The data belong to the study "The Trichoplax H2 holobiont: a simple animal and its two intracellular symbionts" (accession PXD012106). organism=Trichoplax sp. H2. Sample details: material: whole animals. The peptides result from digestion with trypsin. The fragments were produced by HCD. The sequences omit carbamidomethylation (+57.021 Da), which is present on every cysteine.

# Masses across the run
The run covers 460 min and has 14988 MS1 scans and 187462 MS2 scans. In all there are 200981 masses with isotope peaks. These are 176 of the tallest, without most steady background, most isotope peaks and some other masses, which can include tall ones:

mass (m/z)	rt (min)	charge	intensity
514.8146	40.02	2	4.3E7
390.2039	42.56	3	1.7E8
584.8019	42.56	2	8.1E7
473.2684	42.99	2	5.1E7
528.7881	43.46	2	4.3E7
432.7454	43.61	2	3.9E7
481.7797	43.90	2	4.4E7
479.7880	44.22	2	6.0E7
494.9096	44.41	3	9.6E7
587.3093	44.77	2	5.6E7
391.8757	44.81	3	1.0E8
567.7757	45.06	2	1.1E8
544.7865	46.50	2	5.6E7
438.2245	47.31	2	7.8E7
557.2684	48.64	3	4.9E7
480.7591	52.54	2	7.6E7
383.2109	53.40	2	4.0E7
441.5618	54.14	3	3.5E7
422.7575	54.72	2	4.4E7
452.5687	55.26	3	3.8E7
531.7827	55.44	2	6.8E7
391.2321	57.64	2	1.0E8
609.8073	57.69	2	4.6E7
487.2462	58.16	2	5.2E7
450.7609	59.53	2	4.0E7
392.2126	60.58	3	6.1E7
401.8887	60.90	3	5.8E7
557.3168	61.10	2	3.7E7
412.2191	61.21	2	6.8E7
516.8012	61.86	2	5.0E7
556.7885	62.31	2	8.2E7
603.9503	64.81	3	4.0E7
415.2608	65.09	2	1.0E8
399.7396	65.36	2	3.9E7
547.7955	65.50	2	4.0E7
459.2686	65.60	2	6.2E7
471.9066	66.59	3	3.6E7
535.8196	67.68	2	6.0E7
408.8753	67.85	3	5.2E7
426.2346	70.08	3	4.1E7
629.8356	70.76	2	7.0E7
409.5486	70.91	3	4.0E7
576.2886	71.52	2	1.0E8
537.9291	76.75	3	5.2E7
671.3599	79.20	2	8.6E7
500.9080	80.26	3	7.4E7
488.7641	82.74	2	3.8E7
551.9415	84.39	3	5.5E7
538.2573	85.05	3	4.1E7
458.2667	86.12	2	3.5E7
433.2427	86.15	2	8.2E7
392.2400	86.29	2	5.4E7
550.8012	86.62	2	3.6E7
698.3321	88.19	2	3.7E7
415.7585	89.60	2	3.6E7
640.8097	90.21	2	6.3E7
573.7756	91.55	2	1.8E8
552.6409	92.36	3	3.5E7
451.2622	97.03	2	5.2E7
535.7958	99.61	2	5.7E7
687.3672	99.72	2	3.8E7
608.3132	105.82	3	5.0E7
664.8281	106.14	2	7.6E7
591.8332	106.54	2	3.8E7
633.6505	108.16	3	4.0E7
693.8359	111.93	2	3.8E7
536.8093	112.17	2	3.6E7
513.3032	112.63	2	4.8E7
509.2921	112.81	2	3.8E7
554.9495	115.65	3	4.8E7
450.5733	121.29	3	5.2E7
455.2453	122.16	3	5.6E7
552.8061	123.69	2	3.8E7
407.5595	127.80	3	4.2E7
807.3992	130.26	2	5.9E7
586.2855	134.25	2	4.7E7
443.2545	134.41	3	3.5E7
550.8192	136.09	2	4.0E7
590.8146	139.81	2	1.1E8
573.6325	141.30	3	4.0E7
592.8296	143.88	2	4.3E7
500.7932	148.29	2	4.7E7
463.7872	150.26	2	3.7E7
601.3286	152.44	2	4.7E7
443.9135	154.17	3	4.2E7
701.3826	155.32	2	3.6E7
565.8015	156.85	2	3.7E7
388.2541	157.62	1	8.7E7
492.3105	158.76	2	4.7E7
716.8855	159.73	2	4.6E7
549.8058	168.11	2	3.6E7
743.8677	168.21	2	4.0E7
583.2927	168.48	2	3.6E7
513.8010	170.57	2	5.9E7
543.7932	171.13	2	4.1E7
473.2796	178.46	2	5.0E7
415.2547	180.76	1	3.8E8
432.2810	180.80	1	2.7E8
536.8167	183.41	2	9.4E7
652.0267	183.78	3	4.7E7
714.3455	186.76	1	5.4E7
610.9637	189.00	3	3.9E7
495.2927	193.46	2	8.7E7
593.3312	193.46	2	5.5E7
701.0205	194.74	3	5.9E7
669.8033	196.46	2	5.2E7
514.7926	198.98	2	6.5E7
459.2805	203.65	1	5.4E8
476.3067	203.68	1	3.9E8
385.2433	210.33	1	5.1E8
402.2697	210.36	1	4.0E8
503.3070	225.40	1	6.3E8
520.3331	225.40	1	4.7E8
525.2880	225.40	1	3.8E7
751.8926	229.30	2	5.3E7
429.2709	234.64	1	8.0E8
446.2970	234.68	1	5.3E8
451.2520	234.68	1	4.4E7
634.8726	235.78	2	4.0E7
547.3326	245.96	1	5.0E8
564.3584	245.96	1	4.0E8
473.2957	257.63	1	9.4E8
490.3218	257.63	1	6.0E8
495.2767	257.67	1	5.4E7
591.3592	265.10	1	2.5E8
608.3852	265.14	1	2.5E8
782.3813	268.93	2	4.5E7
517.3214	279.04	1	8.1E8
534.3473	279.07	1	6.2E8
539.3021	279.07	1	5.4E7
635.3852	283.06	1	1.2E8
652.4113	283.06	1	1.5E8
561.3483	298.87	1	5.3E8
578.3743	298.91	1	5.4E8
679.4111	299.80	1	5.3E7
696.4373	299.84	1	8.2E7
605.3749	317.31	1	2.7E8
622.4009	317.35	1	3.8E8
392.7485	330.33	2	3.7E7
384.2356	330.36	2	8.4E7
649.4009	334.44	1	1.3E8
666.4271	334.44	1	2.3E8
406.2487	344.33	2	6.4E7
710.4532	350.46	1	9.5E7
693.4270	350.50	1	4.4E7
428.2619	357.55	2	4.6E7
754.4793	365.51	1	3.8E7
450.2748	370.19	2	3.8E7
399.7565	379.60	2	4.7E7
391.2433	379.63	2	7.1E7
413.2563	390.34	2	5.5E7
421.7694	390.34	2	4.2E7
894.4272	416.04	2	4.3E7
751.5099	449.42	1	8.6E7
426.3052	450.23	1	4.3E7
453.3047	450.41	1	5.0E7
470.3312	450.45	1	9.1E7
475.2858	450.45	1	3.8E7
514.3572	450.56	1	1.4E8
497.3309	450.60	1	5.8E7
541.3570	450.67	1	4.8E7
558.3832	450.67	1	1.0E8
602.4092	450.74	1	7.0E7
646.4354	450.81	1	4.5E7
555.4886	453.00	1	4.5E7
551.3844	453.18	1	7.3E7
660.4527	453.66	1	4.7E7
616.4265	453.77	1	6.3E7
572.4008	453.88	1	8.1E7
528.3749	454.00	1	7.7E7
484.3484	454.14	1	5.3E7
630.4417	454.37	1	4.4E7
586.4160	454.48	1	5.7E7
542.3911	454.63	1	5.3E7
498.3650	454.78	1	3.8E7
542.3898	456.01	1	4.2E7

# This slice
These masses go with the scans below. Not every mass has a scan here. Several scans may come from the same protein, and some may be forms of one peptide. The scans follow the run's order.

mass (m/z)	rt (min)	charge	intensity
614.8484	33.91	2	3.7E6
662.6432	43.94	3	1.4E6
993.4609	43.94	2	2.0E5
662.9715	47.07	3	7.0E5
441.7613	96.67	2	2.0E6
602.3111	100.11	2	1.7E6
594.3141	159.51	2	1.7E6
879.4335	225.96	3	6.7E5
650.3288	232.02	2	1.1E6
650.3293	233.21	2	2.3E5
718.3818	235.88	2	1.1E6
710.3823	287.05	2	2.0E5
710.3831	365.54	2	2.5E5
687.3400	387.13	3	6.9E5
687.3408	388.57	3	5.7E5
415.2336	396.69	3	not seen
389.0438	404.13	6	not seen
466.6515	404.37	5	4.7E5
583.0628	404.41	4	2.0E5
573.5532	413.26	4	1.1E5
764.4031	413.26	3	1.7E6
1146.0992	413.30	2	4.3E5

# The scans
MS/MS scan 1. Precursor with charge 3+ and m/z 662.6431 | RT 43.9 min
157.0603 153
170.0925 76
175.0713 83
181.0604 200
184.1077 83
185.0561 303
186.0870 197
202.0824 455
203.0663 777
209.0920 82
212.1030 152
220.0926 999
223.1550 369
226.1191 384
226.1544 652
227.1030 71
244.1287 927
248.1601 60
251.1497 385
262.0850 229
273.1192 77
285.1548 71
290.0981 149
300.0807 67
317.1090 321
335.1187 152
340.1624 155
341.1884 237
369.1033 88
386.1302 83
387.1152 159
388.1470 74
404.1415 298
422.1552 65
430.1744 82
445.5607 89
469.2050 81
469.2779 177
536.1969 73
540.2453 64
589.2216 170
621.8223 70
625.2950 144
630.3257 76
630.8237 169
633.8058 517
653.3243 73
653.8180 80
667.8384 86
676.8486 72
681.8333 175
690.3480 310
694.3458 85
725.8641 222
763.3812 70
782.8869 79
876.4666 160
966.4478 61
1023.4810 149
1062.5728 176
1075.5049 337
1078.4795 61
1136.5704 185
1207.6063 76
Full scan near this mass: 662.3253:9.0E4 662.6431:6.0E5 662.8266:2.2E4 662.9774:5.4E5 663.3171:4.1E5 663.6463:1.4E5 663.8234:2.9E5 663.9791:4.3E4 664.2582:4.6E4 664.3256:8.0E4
Best candidate: KDPKPNQEASNGIANSDSN, probability 99%
Source protein: Uncharacterized protein (TRIADDRAFT_56433, B3RY44, Trichoplax adhaerens)
Assignments: y2 (220.0926), y3 (335.1187), y4 (422.1552), y5 (536.1969), b2 (244.1287), b4 (469.2779), b12(2+) (633.8058), b13(2+) (690.3480), b14(2+) (725.8641), b15(2+) (782.8869), y2-H2O (202.0824), y2-NH3 (203.0663), y3-H2O (317.1090), y4-H2O (404.1415), y6-H2O (589.2216), b2-H2O (226.1191), b2-NH3 (227.1030), b12-NH3(2+) (625.2950), b13-NH3(2+) (681.8333), internal-PN-CO (184.1077), internal-AN (186.0870), internal-PN (212.1030), internal-PK (226.1544), internal-ASN (273.1192), internal-NGI (285.1548), internal-SDS (290.0981), internal-PNQ (340.1624), internal-ANSD (388.1470), internal-PNQE (469.2050), internal-PKPNQE (694.3458)

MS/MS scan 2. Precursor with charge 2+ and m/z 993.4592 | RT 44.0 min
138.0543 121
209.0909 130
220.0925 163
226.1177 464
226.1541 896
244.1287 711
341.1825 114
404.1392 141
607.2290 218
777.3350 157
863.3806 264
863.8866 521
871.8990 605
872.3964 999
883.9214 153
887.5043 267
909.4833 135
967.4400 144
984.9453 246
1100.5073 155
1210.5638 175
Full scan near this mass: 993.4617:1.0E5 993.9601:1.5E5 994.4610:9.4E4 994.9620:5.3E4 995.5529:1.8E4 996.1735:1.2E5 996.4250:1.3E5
Best candidate: KDPKPNQEASNGIANSDSN, probability 90%
Source protein: Uncharacterized protein (TRIADDRAFT_56433, B3RY44, Trichoplax adhaerens)
Assignments: y2 (220.0925), y6 (607.2290), y8 (777.3350), y17(2+) (871.8990), b2 (244.1287), b3 (341.1825), b17(2+) (883.9214), y4-H2O (404.1392), y17-NH3(2+) (863.3806), b2-H2O (226.1177), parent-NH3(2+) (984.9453), internal-PK (226.1541), y17-NH3(2+) isotope (863.8866), y17(2+) isotope (872.3964)

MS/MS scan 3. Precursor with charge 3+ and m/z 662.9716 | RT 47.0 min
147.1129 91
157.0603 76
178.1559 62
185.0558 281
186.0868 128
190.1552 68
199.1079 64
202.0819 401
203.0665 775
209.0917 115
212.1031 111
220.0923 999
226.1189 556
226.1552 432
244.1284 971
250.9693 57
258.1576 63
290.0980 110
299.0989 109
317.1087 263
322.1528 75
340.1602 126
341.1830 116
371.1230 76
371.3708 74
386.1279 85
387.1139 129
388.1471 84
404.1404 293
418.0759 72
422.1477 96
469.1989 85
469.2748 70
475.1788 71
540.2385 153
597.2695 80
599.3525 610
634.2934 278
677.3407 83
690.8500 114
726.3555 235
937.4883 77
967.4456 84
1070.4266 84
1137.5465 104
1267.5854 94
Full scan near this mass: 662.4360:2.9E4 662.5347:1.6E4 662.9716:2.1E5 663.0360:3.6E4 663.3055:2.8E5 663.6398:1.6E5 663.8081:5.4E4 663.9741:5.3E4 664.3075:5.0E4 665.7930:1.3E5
Relative to scan 1, the neutral mass is about 0.99 Da heavier. The peaks in common include scan 1's b2, b4, y2 and y4. Moved by the same mass, divided by the ion's charge: that scan's b12(2+) to 634.2934, b13(2+) to 690.8500, b14(2+) to 726.3555.
Best candidate: KDPKPNQEASN(deam)GIANSDSN, probability 80% or KDPKPN(deam)QEASNGIANSDSN, probability 15%
The site of the modification is ambiguous.
Source protein: Uncharacterized protein (TRIADDRAFT_56433, B3RY44, Trichoplax adhaerens)
Assignments, taking the likeliest candidate: y2 (220.0923), y4 (422.1477), b2 (244.1284), b3 (341.1830), b4 (469.2748), b8 (937.4883), b12 (1267.5854), b12(2+) (634.2934), b13(2+) (690.8500), b14(2+) (726.3555), y2-H2O (202.0819), y2-NH3 (203.0665), y3-H2O (317.1087), y4-H2O (404.1404), b2-H2O (226.1189), b11-NH3(2+) (597.2695), internal-AN (186.0868), internal-PN (212.1031), internal-PK (226.1552), internal-SDS (290.0980), internal-PNQ (340.1602), internal-ANSD (388.1471), internal-PNQE (469.1989), internal-PNQEA (540.2385)

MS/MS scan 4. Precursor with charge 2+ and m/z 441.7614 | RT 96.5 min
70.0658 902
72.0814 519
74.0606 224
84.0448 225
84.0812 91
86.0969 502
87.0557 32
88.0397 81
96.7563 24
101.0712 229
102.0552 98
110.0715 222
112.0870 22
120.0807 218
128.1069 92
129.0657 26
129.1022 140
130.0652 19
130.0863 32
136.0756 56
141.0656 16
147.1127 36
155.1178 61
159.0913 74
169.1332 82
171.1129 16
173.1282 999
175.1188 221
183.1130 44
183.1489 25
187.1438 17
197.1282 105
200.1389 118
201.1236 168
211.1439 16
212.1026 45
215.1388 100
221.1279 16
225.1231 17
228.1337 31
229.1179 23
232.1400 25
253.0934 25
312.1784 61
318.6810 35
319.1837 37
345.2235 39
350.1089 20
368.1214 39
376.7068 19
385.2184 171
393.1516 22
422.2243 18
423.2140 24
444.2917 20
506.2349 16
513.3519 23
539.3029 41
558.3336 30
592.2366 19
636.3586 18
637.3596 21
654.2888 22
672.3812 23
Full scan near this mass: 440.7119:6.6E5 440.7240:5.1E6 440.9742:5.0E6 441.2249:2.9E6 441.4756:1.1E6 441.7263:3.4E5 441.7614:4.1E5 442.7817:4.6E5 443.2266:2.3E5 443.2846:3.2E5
Best candidate: LPNNVLGR, probability 99%
Source protein: Uncharacterized protein (TRIADDRAFT_56433, B3RY44, Trichoplax adhaerens)
Assignments: y1 (175.1188), y2 (232.1400), y3 (345.2235), y4 (444.2917), y5 (558.3336), y6 (672.3812), y7(2+) (385.2184), b2 (211.1439), y7-NH3(2+) (376.7068), a2 (183.1489), immonium P (70.0658), immonium V (72.0814), immonium L/I (86.0969), immonium N (87.0557), immonium R-NH3 (112.0870)

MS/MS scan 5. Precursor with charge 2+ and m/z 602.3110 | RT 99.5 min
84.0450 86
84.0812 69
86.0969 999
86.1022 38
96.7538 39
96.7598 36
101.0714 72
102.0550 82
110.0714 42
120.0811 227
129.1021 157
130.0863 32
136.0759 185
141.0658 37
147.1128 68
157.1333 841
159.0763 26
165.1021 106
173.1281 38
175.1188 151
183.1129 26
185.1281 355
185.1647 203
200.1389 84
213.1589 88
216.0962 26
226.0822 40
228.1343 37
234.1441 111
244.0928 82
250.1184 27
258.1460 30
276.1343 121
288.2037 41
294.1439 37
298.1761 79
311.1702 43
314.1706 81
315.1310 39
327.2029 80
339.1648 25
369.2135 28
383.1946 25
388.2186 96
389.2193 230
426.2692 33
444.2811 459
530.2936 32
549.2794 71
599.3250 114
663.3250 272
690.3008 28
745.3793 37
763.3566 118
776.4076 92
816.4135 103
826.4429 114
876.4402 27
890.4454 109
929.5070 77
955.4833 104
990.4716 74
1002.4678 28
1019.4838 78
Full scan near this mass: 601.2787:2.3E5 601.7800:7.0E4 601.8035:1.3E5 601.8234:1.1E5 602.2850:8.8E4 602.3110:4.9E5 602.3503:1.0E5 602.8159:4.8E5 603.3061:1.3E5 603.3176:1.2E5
Best candidate: AIENINNM(ox)LR, probability 99%
Source protein: Uncharacterized protein (TRIADDRAFT_56433, B3RY44, Trichoplax adhaerens)
Assignments: y1 (175.1188), y2 (288.2037), y4 (549.2794), y5 (663.3250), y6 (776.4076), y7 (890.4454), y8 (1019.4838), b2 (185.1281), b3 (314.1706), y5-CH4SO (599.3250), y8-NH3 (1002.4678), a2 (157.1333), internal-NI-CO (200.1389), internal-EN-CO (216.0962), internal-EN-H2O (226.0822), internal-NI (228.1343), internal-EN (244.0928), immonium E-H2O (84.0450), immonium L/I (86.0969), immonium E (102.0550)

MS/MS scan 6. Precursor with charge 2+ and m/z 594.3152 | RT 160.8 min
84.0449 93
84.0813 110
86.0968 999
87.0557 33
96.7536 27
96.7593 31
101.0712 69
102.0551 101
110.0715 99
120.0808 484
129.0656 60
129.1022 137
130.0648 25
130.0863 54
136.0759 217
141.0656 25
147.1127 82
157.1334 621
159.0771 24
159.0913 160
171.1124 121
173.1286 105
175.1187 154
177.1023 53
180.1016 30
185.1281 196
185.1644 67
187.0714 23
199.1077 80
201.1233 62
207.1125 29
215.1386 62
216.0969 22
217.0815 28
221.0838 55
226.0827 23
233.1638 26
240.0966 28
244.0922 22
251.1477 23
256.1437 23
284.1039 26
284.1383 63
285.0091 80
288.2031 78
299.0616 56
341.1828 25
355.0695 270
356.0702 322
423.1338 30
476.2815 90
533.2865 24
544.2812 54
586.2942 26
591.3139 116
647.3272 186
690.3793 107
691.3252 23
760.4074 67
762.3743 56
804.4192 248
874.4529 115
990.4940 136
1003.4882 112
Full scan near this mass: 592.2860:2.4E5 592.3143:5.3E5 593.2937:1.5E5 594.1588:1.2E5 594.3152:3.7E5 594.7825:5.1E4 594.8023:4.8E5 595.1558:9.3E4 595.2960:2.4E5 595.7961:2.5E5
Compared with scan 5, this peptide measures about 15.99 Da lighter. Recurring here: that scan's b2, y1 and y2. Shifted by that mass: scan 5's y4 to 533.2865, y5 to 647.3272, y6 to 760.4074, y7 to 874.4529, y8 to 1003.4882.
Best candidate: AIENINNMLR, probability 99%
Source protein: Uncharacterized protein (TRIADDRAFT_56433, B3RY44, Trichoplax adhaerens)
Assignments: y1 (175.1187), y2 (288.2031), y4 (533.2865), y5 (647.3272), y6 (760.4074), y7 (874.4529), y8 (1003.4882), b2 (185.1281), a2 (157.1334), immonium E-H2O (84.0449), immonium L/I (86.0968), immonium N (87.0557), immonium E (102.0551)
Probable co-eluting peptide: TPWNVDTLSR, 2+, precursor 594.80. Ions: b2 (199.1077), y4 (476.2815), y6 (690.3793), y7 (804.4192), y8 (990.4940)

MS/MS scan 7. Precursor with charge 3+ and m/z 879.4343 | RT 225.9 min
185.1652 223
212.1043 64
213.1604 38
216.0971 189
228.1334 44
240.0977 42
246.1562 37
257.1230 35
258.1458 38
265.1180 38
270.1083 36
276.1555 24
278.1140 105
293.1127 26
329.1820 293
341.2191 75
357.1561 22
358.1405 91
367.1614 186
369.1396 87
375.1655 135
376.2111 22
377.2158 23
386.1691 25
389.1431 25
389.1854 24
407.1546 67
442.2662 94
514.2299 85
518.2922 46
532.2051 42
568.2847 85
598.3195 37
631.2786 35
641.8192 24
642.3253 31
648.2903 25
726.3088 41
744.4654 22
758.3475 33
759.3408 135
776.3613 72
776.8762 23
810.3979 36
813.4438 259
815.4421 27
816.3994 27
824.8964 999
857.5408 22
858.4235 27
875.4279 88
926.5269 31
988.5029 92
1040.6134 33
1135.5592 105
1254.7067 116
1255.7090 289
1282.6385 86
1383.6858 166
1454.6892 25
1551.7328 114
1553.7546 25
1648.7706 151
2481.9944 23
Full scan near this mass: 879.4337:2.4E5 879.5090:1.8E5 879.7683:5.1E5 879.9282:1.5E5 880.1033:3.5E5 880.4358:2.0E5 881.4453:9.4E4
Best candidate: IVQQEYNIPPGDFPDINEYKEK, probability 99%
Source protein: Uncharacterized protein (TRIADDRAFT_56433, B3RY44, Trichoplax adhaerens)
Assignments: y2 (276.1555), y6 (810.3979), y9 (1135.5592), y9(2+) (568.2847), y10 (1282.6385), y10(2+) (641.8192), y12 (1454.6892), y13 (1551.7328), y13(2+) (776.3613), y14 (1648.7706), y14(2+) (824.8964), b2 (213.1604), b3 (341.2191), b5 (598.3195), b7 (875.4279), b8 (988.5029), y2-H2O (258.1458), a2 (185.1652), internal-VQ (228.1334), internal-QQ (257.1230), internal-EY-CO (265.1180), internal-PGD (270.1083), internal-YN (278.1140), internal-EY (293.1127), internal-PPGD (367.1614), internal-QQE (386.1691), internal-EYN-H2O (389.1431), internal-EYN (407.1546), internal-PPGDF (514.2299), y10(2+) isotope (642.3253)

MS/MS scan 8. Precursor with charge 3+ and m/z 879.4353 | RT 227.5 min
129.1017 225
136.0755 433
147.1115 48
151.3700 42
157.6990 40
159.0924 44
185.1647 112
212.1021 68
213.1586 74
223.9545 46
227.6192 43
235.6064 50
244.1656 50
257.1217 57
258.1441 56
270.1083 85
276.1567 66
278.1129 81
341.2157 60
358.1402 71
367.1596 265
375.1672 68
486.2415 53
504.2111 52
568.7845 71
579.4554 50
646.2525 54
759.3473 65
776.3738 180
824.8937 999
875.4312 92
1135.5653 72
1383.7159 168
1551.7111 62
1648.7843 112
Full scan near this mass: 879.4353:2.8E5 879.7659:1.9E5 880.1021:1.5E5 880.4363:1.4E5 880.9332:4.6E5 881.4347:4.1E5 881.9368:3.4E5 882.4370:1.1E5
Same precursor as scan 7, but 2 min later. The peaks in common include scan 7's b3, b7, y2, y9, y13, y13(2+), y14 and y14(2+).
Best candidate: IVQQEYNIPPGDFPDINEYKEK, probability 90%
Source protein: Uncharacterized protein (TRIADDRAFT_56433, B3RY44, Trichoplax adhaerens)
Assignments: y1 (147.1115), y2 (276.1567), y9 (1135.5653), y13 (1551.7111), y13(2+) (776.3738), y14 (1648.7843), y14(2+) (824.8937), b2 (213.1586), b3 (341.2157), b7 (875.4312), y1-H2O (129.1017), y2-H2O (258.1441), a2 (185.1647), internal-QQ (257.1217), internal-PGD (270.1083), internal-YN (278.1129), internal-PPGD (367.1596), immonium Y (136.0755)

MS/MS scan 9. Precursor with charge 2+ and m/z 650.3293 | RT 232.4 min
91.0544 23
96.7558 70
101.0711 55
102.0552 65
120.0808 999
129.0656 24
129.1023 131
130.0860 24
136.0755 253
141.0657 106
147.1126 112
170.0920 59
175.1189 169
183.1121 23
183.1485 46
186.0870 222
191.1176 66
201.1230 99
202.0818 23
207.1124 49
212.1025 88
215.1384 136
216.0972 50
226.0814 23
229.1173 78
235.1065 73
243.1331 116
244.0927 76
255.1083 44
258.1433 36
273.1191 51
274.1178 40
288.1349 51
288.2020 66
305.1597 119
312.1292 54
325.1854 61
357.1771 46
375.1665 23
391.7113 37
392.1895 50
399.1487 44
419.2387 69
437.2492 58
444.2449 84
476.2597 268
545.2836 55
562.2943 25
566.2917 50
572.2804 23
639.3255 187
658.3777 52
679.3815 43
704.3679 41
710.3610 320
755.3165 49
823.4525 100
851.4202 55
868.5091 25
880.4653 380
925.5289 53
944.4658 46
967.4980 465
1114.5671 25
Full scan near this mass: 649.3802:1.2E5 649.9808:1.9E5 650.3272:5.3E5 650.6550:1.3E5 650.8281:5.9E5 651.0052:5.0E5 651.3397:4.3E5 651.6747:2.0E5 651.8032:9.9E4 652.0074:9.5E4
Best candidate: GGAFSGLAYGPFR, probability 99%
Source protein: Uncharacterized protein (TRIADDRAFT_56433, B3RY44, Trichoplax adhaerens)
Assignments: y1 (175.1189), y3 (419.2387), y4 (476.2597), y5 (639.3255), y6 (710.3610), y7 (823.4525), y8 (880.4653), y9 (967.4980), y10 (1114.5671), b3 (186.0870), y2-NH3 (305.1597), b7-H2O (572.2804), internal-GA-CO (101.0711), internal-GA (129.0656), internal-FS-CO (207.1124), internal-FS (235.1065), internal-SGL (258.1433), immonium F (120.0808), immonium Y (136.0755)

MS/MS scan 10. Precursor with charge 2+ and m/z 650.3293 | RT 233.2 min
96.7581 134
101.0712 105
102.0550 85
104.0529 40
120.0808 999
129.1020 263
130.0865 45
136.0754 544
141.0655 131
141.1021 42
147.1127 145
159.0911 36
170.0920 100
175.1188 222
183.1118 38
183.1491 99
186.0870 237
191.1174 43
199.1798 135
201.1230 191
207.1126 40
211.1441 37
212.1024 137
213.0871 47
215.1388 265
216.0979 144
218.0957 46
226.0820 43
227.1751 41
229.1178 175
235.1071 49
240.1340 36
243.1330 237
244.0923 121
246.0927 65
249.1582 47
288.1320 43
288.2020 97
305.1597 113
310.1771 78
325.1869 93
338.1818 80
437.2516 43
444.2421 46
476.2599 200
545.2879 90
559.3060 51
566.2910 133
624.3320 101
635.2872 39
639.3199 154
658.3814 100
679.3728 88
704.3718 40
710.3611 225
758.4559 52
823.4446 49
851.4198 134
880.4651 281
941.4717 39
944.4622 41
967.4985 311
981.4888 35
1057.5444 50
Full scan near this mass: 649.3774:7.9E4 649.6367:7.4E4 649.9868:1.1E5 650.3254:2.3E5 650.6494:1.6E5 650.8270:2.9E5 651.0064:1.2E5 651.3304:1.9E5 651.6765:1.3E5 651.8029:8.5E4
Same precursor as scan 9. Shared peaks include scan 9's b3, y1, y4, y5, y6, y7, y8 and y9.
Best candidate: GGAFSGLAYGPFR, probability 99%
Source protein: Uncharacterized protein (TRIADDRAFT_56433, B3RY44, Trichoplax adhaerens)
Assignments: y1 (175.1188), y4 (476.2599), y5 (639.3199), y6 (710.3611), y7 (823.4446), y8 (880.4651), y9 (967.4985), b3 (186.0870), y2-NH3 (305.1597), internal-FS-CO (207.1126), internal-FS (235.1071), immonium F (120.0808), immonium Y (136.0754)

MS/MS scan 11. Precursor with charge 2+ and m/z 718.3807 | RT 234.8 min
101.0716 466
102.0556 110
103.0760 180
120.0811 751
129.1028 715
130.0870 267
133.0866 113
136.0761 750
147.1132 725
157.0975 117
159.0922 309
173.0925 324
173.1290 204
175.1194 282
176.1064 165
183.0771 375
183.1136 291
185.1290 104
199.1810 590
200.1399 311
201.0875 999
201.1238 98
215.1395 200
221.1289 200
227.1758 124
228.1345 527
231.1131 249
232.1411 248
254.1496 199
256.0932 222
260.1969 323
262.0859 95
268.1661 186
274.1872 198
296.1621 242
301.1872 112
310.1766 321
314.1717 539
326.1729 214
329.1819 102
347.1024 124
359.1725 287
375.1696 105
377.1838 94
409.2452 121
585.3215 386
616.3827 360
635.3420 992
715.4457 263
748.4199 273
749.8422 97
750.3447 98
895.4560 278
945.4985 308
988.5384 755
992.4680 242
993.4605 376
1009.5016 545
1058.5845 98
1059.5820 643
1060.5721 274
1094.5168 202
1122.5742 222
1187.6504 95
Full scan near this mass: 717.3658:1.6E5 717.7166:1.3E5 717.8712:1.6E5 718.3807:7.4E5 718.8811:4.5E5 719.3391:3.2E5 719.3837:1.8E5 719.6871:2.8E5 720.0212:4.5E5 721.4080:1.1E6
Best candidate: EALLNM(ox)LPEVYK, probability 99%
Source protein: Uncharacterized protein (TRIADDRAFT_56433, B3RY44, Trichoplax adhaerens)
Assignments: y1 (147.1132), y2 (310.1766), y3 (409.2452), y5 (635.3420), y6 (748.4199), y7 (895.4560), y8 (1009.5016), b2 (201.0875), b3 (314.1717), y1-H2O (129.1028), y1-NH3 (130.0870), y8-NH3 (992.4680), y9-CH4SO (1058.5845), b2-H2O (183.0771), b3-H2O (296.1621), a1 (102.0556), a2 (173.0925), internal-PEV (326.1729), internal-LNM(ox) (375.1696), immonium Y (136.0761)

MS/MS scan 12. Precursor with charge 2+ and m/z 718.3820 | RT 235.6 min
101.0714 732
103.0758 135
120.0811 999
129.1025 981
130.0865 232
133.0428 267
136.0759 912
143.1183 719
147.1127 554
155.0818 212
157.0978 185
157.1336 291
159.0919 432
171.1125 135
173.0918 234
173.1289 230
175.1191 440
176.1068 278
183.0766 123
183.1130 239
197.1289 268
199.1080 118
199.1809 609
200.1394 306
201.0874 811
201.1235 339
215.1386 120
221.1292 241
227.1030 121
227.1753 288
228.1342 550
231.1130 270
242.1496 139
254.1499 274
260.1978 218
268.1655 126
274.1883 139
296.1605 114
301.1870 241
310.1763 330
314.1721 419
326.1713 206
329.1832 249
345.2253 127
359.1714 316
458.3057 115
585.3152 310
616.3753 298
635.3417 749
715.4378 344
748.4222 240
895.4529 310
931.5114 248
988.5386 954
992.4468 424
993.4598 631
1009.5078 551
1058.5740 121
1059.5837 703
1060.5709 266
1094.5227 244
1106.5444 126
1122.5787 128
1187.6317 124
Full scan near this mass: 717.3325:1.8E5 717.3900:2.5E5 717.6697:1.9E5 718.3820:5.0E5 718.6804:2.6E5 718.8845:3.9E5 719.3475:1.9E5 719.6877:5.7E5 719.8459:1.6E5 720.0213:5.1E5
The same precursor as scan 11. The peaks in common include scan 11's b2, b3, y1, y2, y5, y6, y7 and y8.
Best candidate: EALLNM(ox)LPEVYK, probability 99%
Source protein: Uncharacterized protein (TRIADDRAFT_56433, B3RY44, Trichoplax adhaerens)
Assignments: y1 (147.1127), y2 (310.1763), y5 (635.3417), y6 (748.4222), y7 (895.4529), y8 (1009.5078), y9 (1122.5787), b2 (201.0874), b3 (314.1721), y1-H2O (129.1025), y1-NH3 (130.0865), b2-H2O (183.0766), b3-H2O (296.1605), a2 (173.0918), internal-PEV (326.1713), immonium Y (136.0759)

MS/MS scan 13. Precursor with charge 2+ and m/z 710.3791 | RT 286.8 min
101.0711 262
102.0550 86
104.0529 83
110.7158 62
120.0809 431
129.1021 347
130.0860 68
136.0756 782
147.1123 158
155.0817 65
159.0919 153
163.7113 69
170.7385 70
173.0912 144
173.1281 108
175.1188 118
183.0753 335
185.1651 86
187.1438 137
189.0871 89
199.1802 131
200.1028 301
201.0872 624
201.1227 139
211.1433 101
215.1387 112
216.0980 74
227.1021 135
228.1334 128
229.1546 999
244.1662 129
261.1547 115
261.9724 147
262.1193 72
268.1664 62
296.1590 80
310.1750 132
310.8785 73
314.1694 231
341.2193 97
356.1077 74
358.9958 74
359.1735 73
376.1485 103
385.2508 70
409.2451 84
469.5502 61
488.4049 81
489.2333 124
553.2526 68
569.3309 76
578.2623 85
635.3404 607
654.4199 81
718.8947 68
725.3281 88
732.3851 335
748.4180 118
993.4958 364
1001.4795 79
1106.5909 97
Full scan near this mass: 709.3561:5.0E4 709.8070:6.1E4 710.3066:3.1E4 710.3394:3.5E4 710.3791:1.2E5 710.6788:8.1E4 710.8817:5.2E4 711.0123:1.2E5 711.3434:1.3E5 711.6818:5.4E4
Compared with scan 11, the neutral mass is about 16.00 Da lighter. Shared peaks include scan 11's b2, b3, y1, y2, y3, y5 and y6. Moved by the same mass: that scan's y8 to 993.4958.
Best candidate: EALLNMLPEVYK, probability 99%
Source protein: Uncharacterized protein (TRIADDRAFT_56433, B3RY44, Trichoplax adhaerens)
Assignments: y1 (147.1123), y2 (310.1750), y3 (409.2451), y5 (635.3404), y6 (748.4180), y8 (993.4958), y9 (1106.5909), b2 (201.0872), b3 (314.1694), y1-H2O (129.1021), y1-NH3 (130.0860), b2-H2O (183.0753), b3-H2O (296.1590), a1 (102.0550), a2 (173.0912), internal-LLN (341.2193), internal-LNM (359.1735), internal-PEVY (489.2333), immonium M (104.0529), immonium Y (136.0756)

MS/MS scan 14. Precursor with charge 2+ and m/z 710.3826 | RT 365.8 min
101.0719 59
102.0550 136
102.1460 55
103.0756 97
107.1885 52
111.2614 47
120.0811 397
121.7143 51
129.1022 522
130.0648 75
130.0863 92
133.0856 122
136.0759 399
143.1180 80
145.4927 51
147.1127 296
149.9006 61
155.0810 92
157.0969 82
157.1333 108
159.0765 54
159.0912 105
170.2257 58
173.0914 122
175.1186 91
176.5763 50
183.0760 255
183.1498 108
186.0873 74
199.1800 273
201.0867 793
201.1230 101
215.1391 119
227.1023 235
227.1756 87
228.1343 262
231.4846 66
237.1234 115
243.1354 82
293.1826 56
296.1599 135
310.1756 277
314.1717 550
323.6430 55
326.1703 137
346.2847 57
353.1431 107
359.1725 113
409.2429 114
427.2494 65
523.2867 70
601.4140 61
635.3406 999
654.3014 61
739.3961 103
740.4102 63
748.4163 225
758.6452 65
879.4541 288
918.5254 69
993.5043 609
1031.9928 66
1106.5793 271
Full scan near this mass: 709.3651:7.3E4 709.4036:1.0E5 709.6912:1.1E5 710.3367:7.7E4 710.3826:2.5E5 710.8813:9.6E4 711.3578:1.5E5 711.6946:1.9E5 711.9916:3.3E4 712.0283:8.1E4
The same precursor as scan 13, but 79 min later. The peaks in common include that scan's b3, y1, y2, y3, y5, y6, y8 and y9.
Best candidate: EALLNMLPEVYK, probability 99%
Source protein: Uncharacterized protein (TRIADDRAFT_56433, B3RY44, Trichoplax adhaerens)
Assignments: y1 (147.1127), y2 (310.1756), y3 (409.2429), y5 (635.3406), y6 (748.4163), y7 (879.4541), y8 (993.5043), y9 (1106.5793), b2 (201.0867), b3 (314.1717), b4 (427.2494), y1-H2O (129.1022), y1-NH3 (130.0863), b2-H2O (183.0760), b3-H2O (296.1599), b5-H2O (523.2867), a1 (102.0550), a2 (173.0914), internal-LL-CO (199.1800), internal-PE (227.1023), internal-LL (227.1756), internal-LN (228.1343), internal-PEV (326.1703), internal-LNM (359.1725), immonium Y (136.0759)

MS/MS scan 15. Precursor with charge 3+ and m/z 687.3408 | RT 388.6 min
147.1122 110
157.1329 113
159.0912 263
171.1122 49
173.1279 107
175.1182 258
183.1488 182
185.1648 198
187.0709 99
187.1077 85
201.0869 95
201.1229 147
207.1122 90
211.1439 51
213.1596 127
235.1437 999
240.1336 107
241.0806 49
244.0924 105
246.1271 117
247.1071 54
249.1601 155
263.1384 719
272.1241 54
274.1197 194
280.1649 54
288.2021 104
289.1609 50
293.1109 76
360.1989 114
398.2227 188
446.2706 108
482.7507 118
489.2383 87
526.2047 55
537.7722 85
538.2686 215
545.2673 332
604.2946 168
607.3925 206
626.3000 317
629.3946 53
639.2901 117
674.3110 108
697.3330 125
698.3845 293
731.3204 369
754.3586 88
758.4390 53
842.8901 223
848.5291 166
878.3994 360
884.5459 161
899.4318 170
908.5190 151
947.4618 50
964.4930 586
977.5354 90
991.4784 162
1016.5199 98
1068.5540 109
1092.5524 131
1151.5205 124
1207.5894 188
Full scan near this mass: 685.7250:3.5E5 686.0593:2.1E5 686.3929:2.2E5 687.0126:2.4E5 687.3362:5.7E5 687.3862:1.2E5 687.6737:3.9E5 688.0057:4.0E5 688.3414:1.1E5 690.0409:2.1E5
Best candidate: VYIGSFWDQPLQHEANR, probability 99%
Source protein: Uncharacterized protein (TRIADDRAFT_56433, B3RY44, Trichoplax adhaerens)
Assignments: y1 (175.1182), y2 (289.1609), y3 (360.1989), y4 (489.2383), y5 (626.3000), y6 (754.3586), y8 (964.4930), y8(2+) (482.7507), y9 (1092.5524), y10 (1207.5894), y10(2+) (604.2946), y11(2+) (697.3330), y14(2+) (842.8901), y15(2+) (899.4318), b2 (263.1384), y8-NH3 (947.4618), y9-H2O(2+) (537.7722), y9-NH3(2+) (538.2686), a2 (235.1437), internal-IG (171.1122), internal-PL-CO (183.1488), internal-EA (201.0869), internal-PL (211.1439), internal-DQ (244.0924), immonium W (159.0912)

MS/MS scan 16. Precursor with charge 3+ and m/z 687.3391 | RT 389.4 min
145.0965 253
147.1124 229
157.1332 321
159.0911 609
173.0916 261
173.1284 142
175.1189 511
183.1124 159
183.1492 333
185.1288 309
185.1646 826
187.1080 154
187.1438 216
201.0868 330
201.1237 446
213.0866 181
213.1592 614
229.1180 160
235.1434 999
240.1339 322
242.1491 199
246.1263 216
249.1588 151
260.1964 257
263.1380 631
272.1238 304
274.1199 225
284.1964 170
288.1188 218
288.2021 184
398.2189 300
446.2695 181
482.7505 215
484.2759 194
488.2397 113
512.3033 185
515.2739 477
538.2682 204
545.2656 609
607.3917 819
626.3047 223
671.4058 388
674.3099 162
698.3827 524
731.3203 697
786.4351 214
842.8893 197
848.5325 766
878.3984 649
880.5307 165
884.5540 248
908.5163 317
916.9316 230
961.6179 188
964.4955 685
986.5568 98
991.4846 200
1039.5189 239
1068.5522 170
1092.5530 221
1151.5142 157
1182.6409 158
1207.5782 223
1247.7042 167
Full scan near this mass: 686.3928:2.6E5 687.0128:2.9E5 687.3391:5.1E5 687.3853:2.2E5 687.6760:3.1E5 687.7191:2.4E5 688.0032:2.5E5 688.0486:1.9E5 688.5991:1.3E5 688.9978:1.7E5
The same precursor as scan 15. Shared peaks include scan 15's b2, y1, y5, y8, y8(2+), y9, y10 and y14(2+).
Best candidate: VYIGSFWDQPLQHEANR, probability 90%
Source protein: Uncharacterized protein (TRIADDRAFT_56433, B3RY44, Trichoplax adhaerens)
Assignments: y1 (175.1189), y5 (626.3047), y8 (964.4955), y8(2+) (482.7505), y9 (1092.5530), y10 (1207.5782), y14(2+) (842.8893), b2 (263.1380), y9-NH3(2+) (538.2682), a2 (235.1434), immonium W (159.0911)

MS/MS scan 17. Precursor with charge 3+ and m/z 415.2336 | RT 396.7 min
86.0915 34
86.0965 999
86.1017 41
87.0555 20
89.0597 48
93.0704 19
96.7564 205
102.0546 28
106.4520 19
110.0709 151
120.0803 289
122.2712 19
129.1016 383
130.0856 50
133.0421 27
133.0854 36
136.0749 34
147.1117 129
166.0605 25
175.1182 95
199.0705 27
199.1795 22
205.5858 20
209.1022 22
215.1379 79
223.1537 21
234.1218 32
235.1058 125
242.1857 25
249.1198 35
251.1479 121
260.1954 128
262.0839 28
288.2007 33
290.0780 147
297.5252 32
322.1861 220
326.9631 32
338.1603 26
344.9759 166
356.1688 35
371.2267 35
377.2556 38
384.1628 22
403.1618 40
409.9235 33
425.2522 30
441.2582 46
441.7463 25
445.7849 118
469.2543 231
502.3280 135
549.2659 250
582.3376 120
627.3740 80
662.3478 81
Best candidate: IHAFILCELK, probability 99%
Source protein: Uncharacterized protein (TRIADDRAFT_56433, B3RY44, Trichoplax adhaerens)
Assignments: y1 (147.1117), y2 (260.1954), y4 (549.2659), y5 (662.3478), b2 (251.1479), b3 (322.1861), b4 (469.2543), b5 (582.3376), y1-H2O (129.1016), y1-NH3 (130.0856), y2-H2O (242.1857), y3-H2O (371.2267), a2 (223.1537), a4 (441.2582), internal-HA (209.1022), internal-CE-CO (262.0839), internal-CE (290.0780), internal-HAF (356.1688), internal-LCE (403.1618), immonium L/I (86.0965), immonium E (102.0546), immonium H (110.0709), immonium F (120.0803), immonium C(cam) (133.0421)

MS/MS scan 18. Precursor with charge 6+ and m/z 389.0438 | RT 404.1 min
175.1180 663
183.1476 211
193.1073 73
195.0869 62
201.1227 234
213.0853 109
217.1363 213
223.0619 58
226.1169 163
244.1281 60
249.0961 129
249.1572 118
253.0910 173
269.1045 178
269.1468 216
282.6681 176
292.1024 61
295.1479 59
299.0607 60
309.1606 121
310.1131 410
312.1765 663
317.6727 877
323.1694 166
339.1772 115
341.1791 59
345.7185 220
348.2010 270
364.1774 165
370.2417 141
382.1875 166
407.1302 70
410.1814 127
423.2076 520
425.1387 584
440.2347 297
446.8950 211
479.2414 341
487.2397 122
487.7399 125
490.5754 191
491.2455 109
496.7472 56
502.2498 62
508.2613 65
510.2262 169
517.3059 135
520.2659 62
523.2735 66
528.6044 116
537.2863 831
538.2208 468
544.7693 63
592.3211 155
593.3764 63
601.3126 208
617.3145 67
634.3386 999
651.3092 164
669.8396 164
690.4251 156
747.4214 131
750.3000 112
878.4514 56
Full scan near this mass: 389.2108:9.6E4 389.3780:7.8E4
Best candidate: LDGHDLPDKLPIHMIPPQHR, probability 99%
Source protein: Uncharacterized protein (TRIADDRAFT_56433, B3RY44, Trichoplax adhaerens)
Assignments: y1 (175.1180), y2 (312.1765), y3 (440.2347), y4 (537.2863), y4(2+) (269.1468), y5 (634.3386), y5(2+) (317.6727), y6 (747.4214), y8(2+) (508.2613), y8(3+) (339.1772), b5 (538.2208), b6 (651.3092), b11(2+) (601.3126), y2-NH3 (295.1479), y3-NH3 (423.2076), y5-NH3 (617.3145), y5-NH3(2+) (309.1606), b9-H2O(2+) (487.2397), a2 (201.1227), a5 (510.2262), internal-GH (195.0869), internal-PD (213.0853), internal-PQ (226.1169), internal-DK (244.1281), internal-HD (253.0910), internal-HM (269.1045), internal-DGH (310.1131), internal-PPQ (323.1694), internal-PDK (341.1791), internal-PIH (348.2010), internal-IHM (382.1875), internal-DGHD (425.1387), internal-PIHM (479.2414), internal-PIHMI (592.3211), b9-H2O(2+) isotope (487.7399)

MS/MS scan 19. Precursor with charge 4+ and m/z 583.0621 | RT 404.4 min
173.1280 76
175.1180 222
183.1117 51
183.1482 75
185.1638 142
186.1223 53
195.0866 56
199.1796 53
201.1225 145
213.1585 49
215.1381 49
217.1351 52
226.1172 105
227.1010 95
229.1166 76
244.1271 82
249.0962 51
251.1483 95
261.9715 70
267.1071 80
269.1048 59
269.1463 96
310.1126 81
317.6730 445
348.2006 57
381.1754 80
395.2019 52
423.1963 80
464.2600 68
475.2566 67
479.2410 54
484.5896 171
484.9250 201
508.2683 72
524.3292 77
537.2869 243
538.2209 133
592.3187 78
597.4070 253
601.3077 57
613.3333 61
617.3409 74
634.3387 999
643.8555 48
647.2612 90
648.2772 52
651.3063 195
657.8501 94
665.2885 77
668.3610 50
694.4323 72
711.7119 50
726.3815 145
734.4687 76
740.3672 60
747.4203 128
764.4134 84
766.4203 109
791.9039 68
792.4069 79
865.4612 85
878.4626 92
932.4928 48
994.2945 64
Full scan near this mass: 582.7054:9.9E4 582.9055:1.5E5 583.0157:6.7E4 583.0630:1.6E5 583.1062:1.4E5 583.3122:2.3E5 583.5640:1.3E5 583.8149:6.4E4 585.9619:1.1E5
The same neutral mass as scan 18, in a different charge state and at about the same time. Recurring here: scan 18's b11(2+), y1, y4, y4(2+), y5, y5(2+), y6 and y8(2+).
Best candidate: LDGHDLPDKLPIHMIPPQHR, probability 99%
Source protein: Uncharacterized protein (TRIADDRAFT_56433, B3RY44, Trichoplax adhaerens)
Assignments: y1 (175.1180), y4 (537.2869), y4(2+) (269.1463), y5 (634.3387), y5(2+) (317.6730), y6 (747.4203), y7 (878.4626), y8(2+) (508.2683), y10(2+) (613.3333), b2 (229.1166), b4 (423.1963), b5 (538.2209), b6 (651.3063), b11(2+) (601.3077), b12(2+) (657.8501), b13(2+) (726.3815), b13(3+) (484.5896), b14(2+) (791.9039), a2 (201.1225), a4 (395.2019), internal-GH (195.0866), internal-PQ (226.1172), internal-DK (244.1271), internal-IH (251.1483), internal-HM (269.1048), internal-DGH (310.1126), internal-PIH (348.2006), internal-PIHM (479.2410), b13(3+) isotope (484.9250), b14(2+) isotope (792.4069)

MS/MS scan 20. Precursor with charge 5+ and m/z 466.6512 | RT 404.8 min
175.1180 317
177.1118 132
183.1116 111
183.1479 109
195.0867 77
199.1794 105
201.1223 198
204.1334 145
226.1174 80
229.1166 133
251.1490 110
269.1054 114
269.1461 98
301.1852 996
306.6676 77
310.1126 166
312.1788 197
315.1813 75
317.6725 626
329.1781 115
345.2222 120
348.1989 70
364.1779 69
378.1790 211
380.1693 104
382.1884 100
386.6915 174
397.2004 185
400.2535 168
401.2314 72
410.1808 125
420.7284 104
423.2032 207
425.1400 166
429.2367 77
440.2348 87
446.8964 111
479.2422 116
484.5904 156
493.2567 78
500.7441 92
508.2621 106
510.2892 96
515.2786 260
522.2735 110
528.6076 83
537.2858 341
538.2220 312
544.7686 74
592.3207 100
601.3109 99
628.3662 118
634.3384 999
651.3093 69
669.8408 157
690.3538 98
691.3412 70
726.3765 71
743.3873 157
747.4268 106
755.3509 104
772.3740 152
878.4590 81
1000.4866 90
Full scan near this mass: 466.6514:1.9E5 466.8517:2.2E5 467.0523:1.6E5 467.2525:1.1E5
The same neutral mass as scan 19, in a different charge state and at about the same time. Recurring here: scan 19's y1, y4, y4(2+), y5, y5(2+), y6, y7 and y8(2+).
Best candidate: LDGHDLPDKLPIHMIPPQHR, probability 99%
Source protein: Uncharacterized protein (TRIADDRAFT_56433, B3RY44, Trichoplax adhaerens)
Assignments: y1 (175.1180), y2 (312.1788), y3 (440.2348), y4 (537.2858), y4(2+) (269.1461), y5 (634.3384), y5(2+) (317.6725), y6 (747.4268), y7 (878.4590), y8(2+) (508.2621), b2 (229.1166), b5 (538.2220), b6 (651.3093), b11(2+) (601.3109), b13(2+) (726.3765), b13(3+) (484.5904), a2 (201.1223), internal-GH (195.0867), internal-PQ (226.1174), internal-IH (251.1490), internal-HM (269.1054), internal-DGH (310.1126), internal-PIH (348.1989), internal-IHM (382.1884), internal-DGHD (425.1400), internal-PIHM (479.2422), internal-PIHMI (592.3207)

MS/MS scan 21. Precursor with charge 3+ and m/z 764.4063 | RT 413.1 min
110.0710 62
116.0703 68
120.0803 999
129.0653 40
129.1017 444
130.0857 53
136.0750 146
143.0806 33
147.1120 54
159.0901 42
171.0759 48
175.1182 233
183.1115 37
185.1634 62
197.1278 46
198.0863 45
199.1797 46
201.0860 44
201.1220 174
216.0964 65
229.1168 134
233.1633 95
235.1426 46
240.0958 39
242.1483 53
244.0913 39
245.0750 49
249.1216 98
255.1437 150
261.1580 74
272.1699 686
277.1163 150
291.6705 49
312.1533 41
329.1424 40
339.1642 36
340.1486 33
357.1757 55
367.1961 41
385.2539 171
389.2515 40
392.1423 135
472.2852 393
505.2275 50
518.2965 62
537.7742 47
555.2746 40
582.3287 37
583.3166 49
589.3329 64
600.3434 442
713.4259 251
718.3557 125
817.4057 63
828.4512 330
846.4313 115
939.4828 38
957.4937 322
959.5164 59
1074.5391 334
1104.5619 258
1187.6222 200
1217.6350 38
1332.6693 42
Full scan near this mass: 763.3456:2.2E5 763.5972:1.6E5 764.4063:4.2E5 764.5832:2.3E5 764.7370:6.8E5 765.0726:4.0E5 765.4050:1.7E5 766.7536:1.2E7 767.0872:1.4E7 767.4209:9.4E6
Best candidate: KLFEAEQLDLFEDIQSLPR, probability 90%
Source protein: Uncharacterized protein (TRIADDRAFT_56433, B3RY44, Trichoplax adhaerens)
Assignments: y1 (175.1182), y2 (272.1699), y3 (385.2539), y4 (472.2852), y5 (600.3434), y6 (713.4259), y7 (828.4512), y8 (957.4937), y9 (1104.5619), y10 (1217.6350), y11 (1332.6693), b3 (389.2515), b4 (518.2965), b5 (589.3329), b7 (846.4313), b8 (959.5164), b9 (1074.5391), b9(2+) (537.7742), b10 (1187.6222), y2-NH3 (255.1437), y5-H2O (582.3287), y5-NH3 (583.3166), y5-H2O(2+) (291.6705), y8-H2O (939.4828), internal-SL-H2O (183.1115), internal-QS-H2O (198.0863), internal-EA (201.0860), internal-SL (201.1220), internal-QS (216.0964), internal-LD (229.1168), internal-LF-CO (233.1633), internal-QL (242.1483), internal-ED (245.0750), internal-FE-CO (249.1216), internal-LF (261.1580), internal-FE (277.1163), internal-AEQ (329.1424), internal-QLD (357.1757), internal-FED (392.1423), internal-DLFE (505.2275), immonium F (120.0803)

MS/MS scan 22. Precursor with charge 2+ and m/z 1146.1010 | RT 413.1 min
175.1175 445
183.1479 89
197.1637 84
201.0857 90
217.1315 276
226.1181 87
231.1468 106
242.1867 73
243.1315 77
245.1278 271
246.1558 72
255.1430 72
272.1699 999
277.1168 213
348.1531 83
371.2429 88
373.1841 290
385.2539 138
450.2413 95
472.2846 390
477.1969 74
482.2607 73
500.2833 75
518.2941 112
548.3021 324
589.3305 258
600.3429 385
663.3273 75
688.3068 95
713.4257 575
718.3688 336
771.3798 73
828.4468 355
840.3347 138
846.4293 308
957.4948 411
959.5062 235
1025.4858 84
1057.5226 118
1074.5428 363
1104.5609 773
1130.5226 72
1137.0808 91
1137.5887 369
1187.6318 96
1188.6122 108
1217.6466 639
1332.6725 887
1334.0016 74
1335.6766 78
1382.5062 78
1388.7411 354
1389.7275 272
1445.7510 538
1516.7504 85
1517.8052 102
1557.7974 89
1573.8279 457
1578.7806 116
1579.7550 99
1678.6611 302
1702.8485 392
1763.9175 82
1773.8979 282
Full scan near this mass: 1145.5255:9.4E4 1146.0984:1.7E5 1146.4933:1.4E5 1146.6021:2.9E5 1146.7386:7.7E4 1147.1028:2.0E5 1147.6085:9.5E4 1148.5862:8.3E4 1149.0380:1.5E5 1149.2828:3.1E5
Same neutral mass as scan 21, at another charge and at about the same time. The peaks in common include scan 21's y4, y5, y6, y7, y8, y9, y10 and y11.
Best candidate: KLFEAEQLDLFEDIQSLPR, probability 99%
Source protein: Uncharacterized protein (TRIADDRAFT_56433, B3RY44, Trichoplax adhaerens)
Assignments: y1 (175.1175), y2 (272.1699), y3 (385.2539), y4 (472.2846), y5 (600.3429), y6 (713.4257), y7 (828.4468), y8 (957.4948), y9 (1104.5609), y10 (1217.6466), y11 (1332.6725), y12 (1445.7510), y13 (1573.8279), y14 (1702.8485), y15 (1773.8979), b2 (242.1867), b4 (518.2941), b5 (589.3305), b6 (718.3688), b7 (846.4293), b8 (959.5062), b9 (1074.5428), b10 (1187.6318), y2-NH3 (255.1430), b3-H2O (371.2429), b4-H2O (500.2833), b9-NH3 (1057.5226), parent-H2O(2+) (1137.0808), parent-NH3(2+) (1137.5887), internal-EA (201.0857), internal-FE (277.1168), internal-FEA (348.1531), internal-FEAE (477.1969)

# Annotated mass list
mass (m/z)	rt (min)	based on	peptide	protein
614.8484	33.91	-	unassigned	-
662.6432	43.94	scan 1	KDPKPNQEASNGIANSDSN	Uncharacterized protein (B3RY44)
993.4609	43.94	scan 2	KDPKPNQEASNGIANSDSN	Uncharacterized protein (B3RY44)
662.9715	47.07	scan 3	KDPKPNQEASN(deam)GIANSDSN (site uncertain)	Uncharacterized protein (B3RY44)
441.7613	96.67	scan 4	LPNNVLGR	Uncharacterized protein (B3RY44)
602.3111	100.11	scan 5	AIENINNM(ox)LR	Uncharacterized protein (B3RY44)
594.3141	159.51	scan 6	AIENINNMLR	Uncharacterized protein (B3RY44)
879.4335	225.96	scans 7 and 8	IVQQEYNIPPGDFPDINEYKEK	Uncharacterized protein (B3RY44)
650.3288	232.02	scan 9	GGAFSGLAYGPFR	Uncharacterized protein (B3RY44)
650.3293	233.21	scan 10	GGAFSGLAYGPFR	Uncharacterized protein (B3RY44)
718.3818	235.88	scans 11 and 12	EALLNM(ox)LPEVYK	Uncharacterized protein (B3RY44)
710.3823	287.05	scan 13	EALLNMLPEVYK	Uncharacterized protein (B3RY44)
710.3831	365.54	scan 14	EALLNMLPEVYK	Uncharacterized protein (B3RY44)
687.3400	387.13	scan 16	VYIGSFWDQPLQHEANR	Uncharacterized protein (B3RY44)
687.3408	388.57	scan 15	VYIGSFWDQPLQHEANR	Uncharacterized protein (B3RY44)
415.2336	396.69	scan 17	IHAFILCELK	Uncharacterized protein (B3RY44)
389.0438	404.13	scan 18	LDGHDLPDKLPIHMIPPQHR	Uncharacterized protein (B3RY44)
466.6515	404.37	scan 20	LDGHDLPDKLPIHMIPPQHR	Uncharacterized protein (B3RY44)
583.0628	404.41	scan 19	LDGHDLPDKLPIHMIPPQHR	Uncharacterized protein (B3RY44)
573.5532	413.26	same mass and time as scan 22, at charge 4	KLFEAEQLDLFEDIQSLPR	Uncharacterized protein (B3RY44)
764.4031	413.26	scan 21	KLFEAEQLDLFEDIQSLPR	Uncharacterized protein (B3RY44)
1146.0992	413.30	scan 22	KLFEAEQLDLFEDIQSLPR	Uncharacterized protein (B3RY44)

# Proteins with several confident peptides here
- Scans 1, 2, 3, 4, 5, 6, 7, 8, 9, 10, 11, 12, 13, 14, 15, 16, 17, 18, 19, 20, 21 and 22: 10 peptides of Uncharacterized protein (TRIADDRAFT_56433, B3RY44, Trichoplax adhaerens). These scans cover residues 281-316, 335-344, 358-391, 407-416, 440-452, 503-510 and 539-577 of its 577 residues.